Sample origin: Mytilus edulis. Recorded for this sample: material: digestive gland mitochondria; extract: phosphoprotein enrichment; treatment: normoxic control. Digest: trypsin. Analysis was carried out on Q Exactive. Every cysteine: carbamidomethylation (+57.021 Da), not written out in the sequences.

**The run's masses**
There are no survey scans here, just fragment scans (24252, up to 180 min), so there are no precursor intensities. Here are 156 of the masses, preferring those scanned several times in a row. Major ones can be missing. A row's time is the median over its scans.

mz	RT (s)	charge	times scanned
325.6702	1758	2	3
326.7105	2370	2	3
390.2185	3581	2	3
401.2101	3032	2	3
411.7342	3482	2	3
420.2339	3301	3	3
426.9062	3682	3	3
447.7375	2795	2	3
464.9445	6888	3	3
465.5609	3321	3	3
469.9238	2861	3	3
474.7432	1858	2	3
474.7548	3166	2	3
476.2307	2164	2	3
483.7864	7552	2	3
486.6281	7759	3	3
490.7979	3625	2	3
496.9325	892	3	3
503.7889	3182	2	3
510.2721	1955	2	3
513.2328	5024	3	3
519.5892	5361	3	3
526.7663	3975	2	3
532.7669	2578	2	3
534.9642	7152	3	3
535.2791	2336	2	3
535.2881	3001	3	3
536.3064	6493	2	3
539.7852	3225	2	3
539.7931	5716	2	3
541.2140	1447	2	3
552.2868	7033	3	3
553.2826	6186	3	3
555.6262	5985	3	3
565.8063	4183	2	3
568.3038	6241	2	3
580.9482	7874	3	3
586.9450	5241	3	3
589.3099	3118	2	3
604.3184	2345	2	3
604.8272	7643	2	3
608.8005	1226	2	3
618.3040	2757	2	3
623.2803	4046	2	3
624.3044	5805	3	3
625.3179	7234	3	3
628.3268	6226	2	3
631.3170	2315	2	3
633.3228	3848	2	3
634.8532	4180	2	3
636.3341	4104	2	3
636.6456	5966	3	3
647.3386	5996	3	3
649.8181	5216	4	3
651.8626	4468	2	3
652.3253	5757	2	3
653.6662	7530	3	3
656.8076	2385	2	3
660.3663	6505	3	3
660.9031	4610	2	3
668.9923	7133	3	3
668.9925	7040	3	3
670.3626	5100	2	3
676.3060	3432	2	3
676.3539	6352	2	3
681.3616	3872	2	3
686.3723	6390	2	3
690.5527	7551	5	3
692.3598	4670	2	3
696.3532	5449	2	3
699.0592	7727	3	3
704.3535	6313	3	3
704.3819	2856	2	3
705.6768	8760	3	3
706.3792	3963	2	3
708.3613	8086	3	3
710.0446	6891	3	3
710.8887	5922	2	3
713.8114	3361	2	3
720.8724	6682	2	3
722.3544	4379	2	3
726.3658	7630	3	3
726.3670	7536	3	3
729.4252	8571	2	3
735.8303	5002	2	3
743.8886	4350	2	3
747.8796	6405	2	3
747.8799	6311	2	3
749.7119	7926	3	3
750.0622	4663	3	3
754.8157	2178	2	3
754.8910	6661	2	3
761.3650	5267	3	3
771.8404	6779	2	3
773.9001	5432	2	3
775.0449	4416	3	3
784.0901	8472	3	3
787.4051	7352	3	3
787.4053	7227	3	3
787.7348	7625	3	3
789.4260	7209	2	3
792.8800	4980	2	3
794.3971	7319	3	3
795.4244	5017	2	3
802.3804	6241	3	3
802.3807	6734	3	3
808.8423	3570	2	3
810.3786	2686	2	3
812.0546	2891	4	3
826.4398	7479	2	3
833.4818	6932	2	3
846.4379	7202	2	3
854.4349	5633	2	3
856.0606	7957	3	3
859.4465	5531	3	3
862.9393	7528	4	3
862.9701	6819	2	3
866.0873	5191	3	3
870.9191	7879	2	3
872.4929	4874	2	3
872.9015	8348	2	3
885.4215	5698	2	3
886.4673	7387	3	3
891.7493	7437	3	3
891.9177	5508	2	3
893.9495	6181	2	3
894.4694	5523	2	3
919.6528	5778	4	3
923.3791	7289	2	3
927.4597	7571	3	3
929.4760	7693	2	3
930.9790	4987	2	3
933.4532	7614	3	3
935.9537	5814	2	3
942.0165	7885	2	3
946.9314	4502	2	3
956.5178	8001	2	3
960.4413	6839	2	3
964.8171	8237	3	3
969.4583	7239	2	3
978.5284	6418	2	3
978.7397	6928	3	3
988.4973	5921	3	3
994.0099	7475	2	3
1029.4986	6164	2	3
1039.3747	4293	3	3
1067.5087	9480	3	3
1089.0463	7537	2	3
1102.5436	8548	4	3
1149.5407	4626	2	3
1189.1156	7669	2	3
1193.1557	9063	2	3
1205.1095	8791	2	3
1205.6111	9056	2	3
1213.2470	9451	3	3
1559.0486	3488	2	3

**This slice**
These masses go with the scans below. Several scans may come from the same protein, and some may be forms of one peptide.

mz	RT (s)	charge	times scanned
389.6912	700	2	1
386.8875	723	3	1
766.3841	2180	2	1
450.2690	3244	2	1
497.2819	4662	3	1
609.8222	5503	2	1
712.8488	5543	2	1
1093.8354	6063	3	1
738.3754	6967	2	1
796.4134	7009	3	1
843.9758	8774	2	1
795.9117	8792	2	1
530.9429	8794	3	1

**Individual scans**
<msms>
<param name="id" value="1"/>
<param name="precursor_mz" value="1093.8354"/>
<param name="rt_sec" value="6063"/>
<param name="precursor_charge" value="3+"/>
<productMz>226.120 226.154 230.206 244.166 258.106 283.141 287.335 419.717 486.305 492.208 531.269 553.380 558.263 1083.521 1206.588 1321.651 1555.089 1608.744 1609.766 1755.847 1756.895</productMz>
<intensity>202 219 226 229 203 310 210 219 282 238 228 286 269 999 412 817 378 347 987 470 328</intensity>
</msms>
Top candidate: FSQEYESIEPGQQFTWDNSNYEINKPK via the M+1 peak
P(correct): 0.90
From: PTPRD (MEDL_25701, A0A8S3RSY4)
Peak identities:
y2	244.166
y4	486.305
y10	1206.588
y11	1321.651
y13	1608.744
y14	1755.847
y18^2	1083.521
b4	492.208
y2-18	226.154
int PGQ	283.141

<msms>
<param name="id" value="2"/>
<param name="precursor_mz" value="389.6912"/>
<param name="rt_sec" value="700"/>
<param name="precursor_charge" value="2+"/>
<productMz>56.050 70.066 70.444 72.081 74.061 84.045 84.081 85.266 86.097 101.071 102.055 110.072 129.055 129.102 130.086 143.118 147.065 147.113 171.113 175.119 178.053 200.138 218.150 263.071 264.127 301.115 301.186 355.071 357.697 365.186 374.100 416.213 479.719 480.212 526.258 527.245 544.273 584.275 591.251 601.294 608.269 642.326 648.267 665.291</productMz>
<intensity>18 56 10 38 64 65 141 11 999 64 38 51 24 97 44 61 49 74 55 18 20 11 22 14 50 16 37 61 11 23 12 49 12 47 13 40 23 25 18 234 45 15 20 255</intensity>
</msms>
Top candidate: LGQDM(+15.99)AK
P(correct): 0.99
From: UBX domain-containing protein (MEDL_2534, A0A8S3PSL5)
Peak identities:
y1	147.113
y2	218.150
y3	365.186
y4	480.212
y5	608.269
y6	665.291
b2	171.113
y1-18	129.102
y1-17	130.086
y2-18	200.138
y3-64	301.186
y4-64	416.213
y5-64	544.273
y6-64	601.294
y6-17	648.267
a2	143.118
int DM(+15.99)	263.071
int GQD	301.115
imm. Q-17	84.045
imm. K-17	84.081
imm. L/I	86.097
imm. Q	101.071

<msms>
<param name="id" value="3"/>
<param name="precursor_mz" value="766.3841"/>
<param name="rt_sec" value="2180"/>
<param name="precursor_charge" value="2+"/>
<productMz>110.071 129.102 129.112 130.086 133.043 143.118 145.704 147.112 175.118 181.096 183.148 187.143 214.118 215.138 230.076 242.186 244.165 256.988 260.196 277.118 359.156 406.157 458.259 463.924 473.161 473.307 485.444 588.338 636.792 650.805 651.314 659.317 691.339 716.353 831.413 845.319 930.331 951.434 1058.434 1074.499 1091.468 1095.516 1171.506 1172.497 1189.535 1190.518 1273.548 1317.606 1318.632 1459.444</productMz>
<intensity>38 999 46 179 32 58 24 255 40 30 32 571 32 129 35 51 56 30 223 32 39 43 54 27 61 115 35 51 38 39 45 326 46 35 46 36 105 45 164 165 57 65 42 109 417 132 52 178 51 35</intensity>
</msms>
Top candidate: TLKDDQNEDNVIK
P(correct): 0.99
From: Uncharacterized protein (MEDL_52859, A0A8S3UD51)
Peak identities:
y1	147.112
y2	260.196
y4	473.307
y5	588.338
y7	831.413
y9	1074.499
y10	1189.535
y11	1317.606
y11^2	659.317
b2	215.138
b4	458.259
b11^2	636.792
y1-18	129.102
y1-17	130.086
y2-18	242.186
y10-18	1171.506
y10-17	1172.497
y11-17^2	650.805
a2	187.143
int NV	214.118
int DN	230.076
int KDD	359.156
int DDQN	473.161

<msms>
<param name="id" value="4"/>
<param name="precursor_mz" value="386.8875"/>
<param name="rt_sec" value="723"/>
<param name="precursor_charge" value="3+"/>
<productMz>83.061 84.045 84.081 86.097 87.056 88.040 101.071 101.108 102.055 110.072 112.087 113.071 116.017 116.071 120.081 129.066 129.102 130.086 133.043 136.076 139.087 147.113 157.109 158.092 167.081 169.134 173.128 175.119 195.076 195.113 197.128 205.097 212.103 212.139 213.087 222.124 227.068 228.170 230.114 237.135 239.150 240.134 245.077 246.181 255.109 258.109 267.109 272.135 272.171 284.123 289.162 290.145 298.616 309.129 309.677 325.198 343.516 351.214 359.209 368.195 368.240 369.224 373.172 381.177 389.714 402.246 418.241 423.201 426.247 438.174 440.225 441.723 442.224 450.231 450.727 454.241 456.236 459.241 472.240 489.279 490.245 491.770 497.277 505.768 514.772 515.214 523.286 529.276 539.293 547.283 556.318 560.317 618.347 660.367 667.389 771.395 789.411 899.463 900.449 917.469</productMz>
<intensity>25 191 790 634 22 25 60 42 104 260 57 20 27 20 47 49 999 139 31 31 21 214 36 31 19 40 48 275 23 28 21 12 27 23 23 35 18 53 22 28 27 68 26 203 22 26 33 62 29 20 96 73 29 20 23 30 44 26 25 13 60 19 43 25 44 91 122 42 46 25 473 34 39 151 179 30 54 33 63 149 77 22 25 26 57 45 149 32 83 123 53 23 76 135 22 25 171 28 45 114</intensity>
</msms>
Top candidate: IKQELEKDR
P(correct): 0.99
From: UBX domain-containing protein (MEDL_2534, A0A8S3PSL5)
Peak identities:
y1	175.119
y2	290.145
y3	418.241
y4	547.283
y5	660.367
y6	789.411
y7	917.469
y7^2	459.241
y8^2	523.286
y1-18	157.109
y1-17	158.092
y2-18	272.135
y4-18	529.276
y6-18	771.395
y7-18	899.463
y7-17	900.449
y7-18^2	450.231
y7-17^2	450.727
y8-17^2	514.772
int EKD	373.172
imm. E-18	84.045
imm. K-17	84.081
imm. L/I	86.097
imm. D	88.040
imm. Q	101.071
imm. K	101.108
imm. E	102.055
imm. R-17	112.087
Probably co-isolated: RPADVKEDVK, 3+, precursor 386.22. Ions: y1 147.113, y2 246.181, b3 325.198, b4 440.225, b5 539.293, y5 618.347, b6 667.389

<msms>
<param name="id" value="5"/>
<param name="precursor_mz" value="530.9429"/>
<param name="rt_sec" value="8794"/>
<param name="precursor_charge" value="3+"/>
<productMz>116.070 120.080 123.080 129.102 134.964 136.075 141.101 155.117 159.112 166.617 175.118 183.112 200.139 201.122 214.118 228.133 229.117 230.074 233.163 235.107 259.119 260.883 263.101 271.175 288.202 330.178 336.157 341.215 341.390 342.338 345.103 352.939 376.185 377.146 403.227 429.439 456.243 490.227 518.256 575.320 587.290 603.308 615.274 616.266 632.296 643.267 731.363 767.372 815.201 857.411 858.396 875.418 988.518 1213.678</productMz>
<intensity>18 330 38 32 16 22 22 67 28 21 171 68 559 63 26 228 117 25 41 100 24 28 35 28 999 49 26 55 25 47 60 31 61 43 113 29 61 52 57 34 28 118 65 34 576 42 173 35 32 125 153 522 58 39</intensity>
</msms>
Top candidate: NILDFIGSVNDDIR
P(correct): 0.99
From: Uncharacterized protein (MEDL_52859, A0A8S3UD51)
Peak identities:
y1	175.118
y2	288.202
y3	403.227
y4	518.256
y5	632.296
y6	731.363
y8	875.418
b2	228.133
b3	341.215
b4	456.243
b5	603.308
y2-17	271.175
y5-17	615.274
y8-18	857.411
y8-17	858.396
a2	200.139
a5	575.320
int LD-28	201.122
int VN	214.118
int LD	229.117
int ND	230.074
int DF-28	235.107
int DF	263.101
int NDD	345.103
int LDF	376.185
imm. F	120.080

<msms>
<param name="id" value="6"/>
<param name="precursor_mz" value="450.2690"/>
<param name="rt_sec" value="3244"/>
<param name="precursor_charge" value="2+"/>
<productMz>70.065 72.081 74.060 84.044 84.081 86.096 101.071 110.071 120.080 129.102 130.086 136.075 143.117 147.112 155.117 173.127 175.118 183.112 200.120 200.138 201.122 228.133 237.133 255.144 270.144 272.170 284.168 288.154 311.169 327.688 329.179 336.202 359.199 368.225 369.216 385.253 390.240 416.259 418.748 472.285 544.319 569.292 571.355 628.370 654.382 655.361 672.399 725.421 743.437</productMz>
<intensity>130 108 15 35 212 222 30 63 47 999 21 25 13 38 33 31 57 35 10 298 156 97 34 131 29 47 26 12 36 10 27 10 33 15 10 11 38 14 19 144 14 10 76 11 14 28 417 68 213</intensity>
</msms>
Top candidate: KEAIVSPR
P(correct): 0.90
From: DDE Tnp4 domain-containing protein (MEDL_47145, A0A8S3TLJ7)
Peak identities:
y1	175.118
y2	272.170
y3	359.199
y5	571.355
b3	329.179
b6	628.370
b7	725.421
y2-17	255.144
b3-18	311.169
imm. P	70.065
imm. V	72.081
imm. E-18	84.044
imm. K-17	84.081
imm. L/I	86.096

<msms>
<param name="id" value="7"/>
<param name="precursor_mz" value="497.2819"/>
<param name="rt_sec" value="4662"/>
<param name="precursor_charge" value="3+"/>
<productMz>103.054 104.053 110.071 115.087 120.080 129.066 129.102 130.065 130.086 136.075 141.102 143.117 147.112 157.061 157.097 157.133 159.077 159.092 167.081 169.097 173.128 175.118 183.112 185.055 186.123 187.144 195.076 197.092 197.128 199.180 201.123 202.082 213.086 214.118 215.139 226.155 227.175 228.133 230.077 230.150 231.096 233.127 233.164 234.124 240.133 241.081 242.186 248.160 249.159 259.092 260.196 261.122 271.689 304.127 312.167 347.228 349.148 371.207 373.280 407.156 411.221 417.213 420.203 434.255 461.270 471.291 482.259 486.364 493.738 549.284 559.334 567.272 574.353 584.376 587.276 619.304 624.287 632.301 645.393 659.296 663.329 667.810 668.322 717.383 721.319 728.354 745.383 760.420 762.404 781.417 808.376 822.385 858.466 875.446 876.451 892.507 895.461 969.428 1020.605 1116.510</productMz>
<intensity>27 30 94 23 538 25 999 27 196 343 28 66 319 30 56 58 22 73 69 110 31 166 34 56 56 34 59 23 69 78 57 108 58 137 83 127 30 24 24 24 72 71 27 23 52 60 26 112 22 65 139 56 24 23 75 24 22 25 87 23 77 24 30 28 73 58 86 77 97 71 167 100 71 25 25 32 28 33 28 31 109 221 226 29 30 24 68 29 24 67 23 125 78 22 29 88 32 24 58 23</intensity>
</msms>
Top candidate: IKPYLDDALNTVK
P(correct): 0.90
From: TSPAN18 (MEDL_21246, A0A8S3RC51)
Peak identities:
y1	147.112
y3	347.228
y4	461.270
y5	574.353
y6	645.393
y7	760.420
y8	875.446
b2	242.186
y1-18	129.102
y1-17	130.086
imm. Y	136.075
Probably co-isolated: EELPKENYIILK, 3+, precursor 496.95. Ions: b2 259.092, y2 260.196, y3 373.280, y4 486.364, y7 892.507, y8 1020.605

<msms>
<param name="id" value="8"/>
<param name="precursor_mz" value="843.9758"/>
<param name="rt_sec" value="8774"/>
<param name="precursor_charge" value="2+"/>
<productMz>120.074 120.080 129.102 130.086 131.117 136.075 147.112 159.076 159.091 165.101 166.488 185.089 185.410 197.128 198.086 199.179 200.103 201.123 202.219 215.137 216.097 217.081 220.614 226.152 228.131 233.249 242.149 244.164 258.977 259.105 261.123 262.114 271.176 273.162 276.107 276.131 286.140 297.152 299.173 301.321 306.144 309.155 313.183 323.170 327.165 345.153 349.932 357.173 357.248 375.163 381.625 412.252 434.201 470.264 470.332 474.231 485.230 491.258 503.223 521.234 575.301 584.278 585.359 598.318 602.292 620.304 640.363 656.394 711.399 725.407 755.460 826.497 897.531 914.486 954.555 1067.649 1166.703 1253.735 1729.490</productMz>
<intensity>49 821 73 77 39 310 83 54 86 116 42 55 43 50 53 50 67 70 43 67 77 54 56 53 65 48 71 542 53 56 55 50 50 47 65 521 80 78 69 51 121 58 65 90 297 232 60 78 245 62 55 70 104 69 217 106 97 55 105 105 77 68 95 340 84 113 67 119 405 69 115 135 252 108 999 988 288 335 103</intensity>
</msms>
Top candidate: SAFQSVIGAAVADILPK
P(correct): 0.99
From: RHBDL1_2_3 (MEDL_54629, A0A8S3U9E9)
Peak identities:
y1	147.112
y2	244.164
y3	357.248
y4	470.332
y5	585.359
y6	656.394
y7	755.460
y8	826.497
y9	897.531
y10	954.555
y11	1067.649
y12	1166.703
y13	1253.735
b2	159.076
b3	306.144
b4	434.201
b5	521.234
b6	620.304
y1-18	129.102
y1-17	130.086
y2-18	226.152
b5-18	503.223
b6-18	602.292
int QS-18	198.086
int GAA	200.103
int QS	216.097
int IGA	242.149
int FQ	276.131
int VAD	286.140
int IGAA	313.183
int AVAD	357.173
imm. F	120.080

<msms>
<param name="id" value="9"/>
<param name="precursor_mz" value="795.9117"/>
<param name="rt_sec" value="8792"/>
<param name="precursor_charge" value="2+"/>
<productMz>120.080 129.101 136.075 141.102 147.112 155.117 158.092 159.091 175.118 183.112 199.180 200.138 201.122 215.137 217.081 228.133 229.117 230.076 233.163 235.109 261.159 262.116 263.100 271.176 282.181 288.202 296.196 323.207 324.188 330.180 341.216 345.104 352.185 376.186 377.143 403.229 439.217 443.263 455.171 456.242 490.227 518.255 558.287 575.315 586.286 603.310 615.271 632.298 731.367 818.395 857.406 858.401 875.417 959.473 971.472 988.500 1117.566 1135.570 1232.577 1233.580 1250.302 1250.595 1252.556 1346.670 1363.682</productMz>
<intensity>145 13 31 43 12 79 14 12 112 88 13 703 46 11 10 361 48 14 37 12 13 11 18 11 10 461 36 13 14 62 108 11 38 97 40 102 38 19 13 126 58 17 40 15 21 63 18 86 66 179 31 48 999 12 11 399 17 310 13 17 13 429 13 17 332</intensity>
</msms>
The same neutral mass as scan 5, at another charge and at about the same time. Shared peaks include scan 5's b5, y1, y2, y3, y4, y5, y6 and y8.
Top candidate: NILDFIGSVNDDIR
P(correct): 0.99
From: Uncharacterized protein (MEDL_52859, A0A8S3UD51)
Peak identities:
y1	175.118
y2	288.202
y3	403.229
y4	518.255
y5	632.298
y6	731.367
y7	818.395
y8	875.417
y9	988.500
y10	1135.570
y11	1250.595
y12	1363.682
b2	228.133
b3	341.216
b4	456.242
b5	603.310
y1-17	158.092
y2-17	271.176
y5-17	615.271
y8-18	857.406
y9-17	971.472
y10-18	1117.566
y11-18	1232.577
b3-18	323.207
b3-17	324.188
b4-17	439.217
b5-17	586.286
a2	200.138
a5	575.315
int LD-28	201.122
int LD	229.117
int ND	230.076
int FI-28	233.163
int DF-28	235.109
int FI	261.159
int DF	263.100
int NDD	345.104
int LDF	376.186
imm. F	120.080
y11-18 M+1	1233.580

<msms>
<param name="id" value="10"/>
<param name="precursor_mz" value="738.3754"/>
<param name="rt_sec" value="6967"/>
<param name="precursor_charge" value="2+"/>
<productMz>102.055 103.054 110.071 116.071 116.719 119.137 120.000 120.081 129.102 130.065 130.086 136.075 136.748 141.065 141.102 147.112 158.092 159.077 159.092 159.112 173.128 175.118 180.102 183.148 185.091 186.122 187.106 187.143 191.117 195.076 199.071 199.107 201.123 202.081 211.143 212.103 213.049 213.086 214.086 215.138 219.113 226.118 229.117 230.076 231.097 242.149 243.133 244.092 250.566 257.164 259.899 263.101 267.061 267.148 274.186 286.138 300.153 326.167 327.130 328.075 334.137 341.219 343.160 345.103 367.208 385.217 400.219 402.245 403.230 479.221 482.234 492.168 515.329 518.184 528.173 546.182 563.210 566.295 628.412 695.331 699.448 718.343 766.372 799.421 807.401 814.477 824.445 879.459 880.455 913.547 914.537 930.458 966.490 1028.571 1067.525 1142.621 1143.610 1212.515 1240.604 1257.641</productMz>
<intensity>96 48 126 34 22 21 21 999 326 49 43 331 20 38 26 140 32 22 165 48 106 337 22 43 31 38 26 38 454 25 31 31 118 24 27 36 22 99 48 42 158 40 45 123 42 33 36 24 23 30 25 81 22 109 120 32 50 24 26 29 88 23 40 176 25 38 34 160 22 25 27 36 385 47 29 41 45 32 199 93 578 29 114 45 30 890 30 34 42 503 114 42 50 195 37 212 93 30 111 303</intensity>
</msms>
Top candidate: AFDNDVDAILQVR
P(correct): 0.99
From: Propionyl-CoA carboxylase beta chain, mitochondrial (MEDL_7166, A0A8S3Q7H2)
Peak identities:
y1	175.118
y2	274.186
y3	402.245
y4	515.329
y5	628.412
y6	699.448
y7	814.477
y8	913.547
y9	1028.571
y10	1142.621
y11	1257.641
b2	219.113
b3	334.137
b5	563.210
y1-17	158.092
y2-17	257.164
y3-17	385.217
y11-17	1240.604
b5-17	546.182
a2	191.117
int DN-28	202.081
int DN	230.076
int LQ	242.149
int FD	263.101
int VDA	286.138
int DAI	300.153
int LQV	341.219
int DND	345.103
imm. F	120.081

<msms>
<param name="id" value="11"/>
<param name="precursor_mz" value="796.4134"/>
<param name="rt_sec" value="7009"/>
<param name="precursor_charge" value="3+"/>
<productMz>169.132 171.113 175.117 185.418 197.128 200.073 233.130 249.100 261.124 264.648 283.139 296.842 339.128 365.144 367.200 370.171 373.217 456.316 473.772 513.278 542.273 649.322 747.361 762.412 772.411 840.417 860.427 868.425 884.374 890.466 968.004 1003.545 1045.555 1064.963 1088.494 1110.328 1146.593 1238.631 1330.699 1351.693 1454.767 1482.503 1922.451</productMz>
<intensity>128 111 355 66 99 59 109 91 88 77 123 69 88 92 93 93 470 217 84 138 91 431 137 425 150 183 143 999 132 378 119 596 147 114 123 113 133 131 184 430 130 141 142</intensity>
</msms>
Top candidate: SRPTAPGSNPANSFLQLFEPTR
P(correct): 0.90
From: PH domain-containing protein (MEDL_19088, A0A8S3R9X6)
Peak identities:
y1	175.117
y3	373.217
y5	649.322
y6	762.412
y7	890.466
y8	1003.545
y11	1351.693
b5	513.278
b9	868.425
int NPA	283.139
int SNPA	370.171

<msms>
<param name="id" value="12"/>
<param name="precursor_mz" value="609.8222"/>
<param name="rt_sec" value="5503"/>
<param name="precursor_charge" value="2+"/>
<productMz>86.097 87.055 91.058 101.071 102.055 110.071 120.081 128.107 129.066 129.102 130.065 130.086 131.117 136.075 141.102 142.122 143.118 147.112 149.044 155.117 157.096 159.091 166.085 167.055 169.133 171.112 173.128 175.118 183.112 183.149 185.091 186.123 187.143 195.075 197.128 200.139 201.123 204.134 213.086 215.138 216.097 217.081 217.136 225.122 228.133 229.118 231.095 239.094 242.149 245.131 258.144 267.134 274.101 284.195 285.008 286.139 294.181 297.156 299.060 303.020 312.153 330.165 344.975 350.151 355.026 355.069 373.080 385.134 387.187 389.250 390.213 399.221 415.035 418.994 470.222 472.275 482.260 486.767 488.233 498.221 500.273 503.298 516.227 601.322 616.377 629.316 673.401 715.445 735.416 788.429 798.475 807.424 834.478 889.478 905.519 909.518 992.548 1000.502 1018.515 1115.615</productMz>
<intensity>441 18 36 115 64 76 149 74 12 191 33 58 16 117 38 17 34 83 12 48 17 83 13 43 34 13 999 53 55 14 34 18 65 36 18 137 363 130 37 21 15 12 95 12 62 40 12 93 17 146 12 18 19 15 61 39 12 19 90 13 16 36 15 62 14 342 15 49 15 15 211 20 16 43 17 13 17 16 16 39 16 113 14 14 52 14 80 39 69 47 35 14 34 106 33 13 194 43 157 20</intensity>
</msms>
Top candidate: TVETDGLLWGK
P(correct): 0.99
From: EEF1B (MEDL_3628, A0A8S3PWJ8)
Peak identities:
y1	147.112
y2	204.134
y3	390.213
y4	503.298
y5	616.377
y6	673.401
y7	788.429
y8	889.478
y9	1018.515
b2	201.123
b3	330.165
y1-18	129.102
y1-17	130.086
y2-18	186.123
y9-18	1000.502
b2-18	183.112
b3-18	312.153
a2	173.128
int GL-28	143.118
int GL	171.112
int ET-18	213.086
int TD	217.081
int VE	229.118
int ET	231.095
int TDG	274.101
int GLL	284.195
int DGL	286.139
int TDGL	387.187
int DGLL	399.221
imm. L/I	86.097
imm. E	102.055
imm. W	159.091

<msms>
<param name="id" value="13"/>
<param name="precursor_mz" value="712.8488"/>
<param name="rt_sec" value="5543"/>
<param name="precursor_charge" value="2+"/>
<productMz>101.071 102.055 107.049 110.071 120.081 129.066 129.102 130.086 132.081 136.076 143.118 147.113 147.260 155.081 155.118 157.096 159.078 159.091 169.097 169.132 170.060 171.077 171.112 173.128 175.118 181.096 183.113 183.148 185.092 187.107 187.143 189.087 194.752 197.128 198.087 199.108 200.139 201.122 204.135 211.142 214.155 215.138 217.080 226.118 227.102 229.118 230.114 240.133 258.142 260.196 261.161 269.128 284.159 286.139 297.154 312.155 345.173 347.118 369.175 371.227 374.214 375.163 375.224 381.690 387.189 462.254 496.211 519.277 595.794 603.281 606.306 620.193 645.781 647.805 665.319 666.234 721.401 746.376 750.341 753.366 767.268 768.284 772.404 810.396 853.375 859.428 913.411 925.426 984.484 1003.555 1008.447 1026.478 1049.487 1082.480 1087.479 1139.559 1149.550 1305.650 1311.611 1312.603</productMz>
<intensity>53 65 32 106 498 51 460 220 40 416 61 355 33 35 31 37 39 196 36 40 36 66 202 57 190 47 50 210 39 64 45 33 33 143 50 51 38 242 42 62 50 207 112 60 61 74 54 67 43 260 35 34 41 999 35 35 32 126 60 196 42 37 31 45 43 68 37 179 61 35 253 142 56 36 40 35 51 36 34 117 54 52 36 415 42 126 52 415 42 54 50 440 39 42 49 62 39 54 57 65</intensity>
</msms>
Top candidate: LGDLTDGFSGSDIK
P(correct): 0.99
From: ATAD1 (MEDL_15732, A0A8S3QWH9)
Peak identities:
y1	147.113
y2	260.196
y3	375.224
y4	462.254
y5	519.277
y6	606.306
y7	753.366
y8	810.396
y9	925.426
y10	1026.478
y11	1139.559
y13	1311.611
b2	171.112
b3	286.139
y1-18	129.102
y1-17	130.086
y10-18	1008.447
a2	143.118
a3	258.142
int LT-28	187.143
int TD-28	189.087
int LT-18	197.128
int DL-28	201.122
int LT	215.138
int TD	217.080
int DL	229.118
int SGSD	347.118
int GDLT	387.189
imm. F	120.081

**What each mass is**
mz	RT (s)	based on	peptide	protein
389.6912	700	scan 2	LGQDM(+15.99)AK	UBX domain-containing protein (A0A8S3PSL5)
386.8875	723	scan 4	IKQELEKDR	UBX domain-containing protein (A0A8S3PSL5)
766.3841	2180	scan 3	TLKDDQNEDNVIK	Uncharacterized protein (A0A8S3UD51)
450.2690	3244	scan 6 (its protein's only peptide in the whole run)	KEAIVSPR	DDE Tnp4 domain-containing protein (A0A8S3TLJ7) (rests on one peptide)
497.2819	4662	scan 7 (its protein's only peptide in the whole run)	IKPYLDDALNTVK	TSPAN18 (A0A8S3RC51) (rests on one peptide)
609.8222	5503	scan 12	TVETDGLLWGK	EEF1B (A0A8S3PWJ8)
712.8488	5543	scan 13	LGDLTDGFSGSDIK	ATAD1 (A0A8S3QWH9)
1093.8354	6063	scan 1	FSQEYESIEPGQQFTWDNSNYEINKPK via the M+1 peak	PTPRD (A0A8S3RSY4)
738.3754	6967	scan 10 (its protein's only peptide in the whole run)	AFDNDVDAILQVR	Propionyl-CoA carboxylase beta chain, mitochondrial (A0A8S3Q7H2) (rests on one peptide)
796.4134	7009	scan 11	SRPTAPGSNPANSFLQLFEPTR	PH domain-containing protein (A0A8S3R9X6)
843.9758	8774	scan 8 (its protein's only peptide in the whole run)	SAFQSVIGAAVADILPK	RHBDL1_2_3 (A0A8S3U9E9) (rests on one peptide)
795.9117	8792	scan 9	NILDFIGSVNDDIR	Uncharacterized protein (A0A8S3UD51)
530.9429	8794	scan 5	NILDFIGSVNDDIR	Uncharacterized protein (A0A8S3UD51)

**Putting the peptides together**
- Scans 2 and 4: 2 peptides of UBX domain-containing protein (MEDL_2534, A0A8S3PSL5). These scans cover residues 204-210 and 241-249 of its 273 residues.
- Scans 3, 5 and 9: 2 peptides of Uncharacterized protein (MEDL_52859, A0A8S3UD51). These scans cover residues 509-521 and 538-551 of its 653 residues.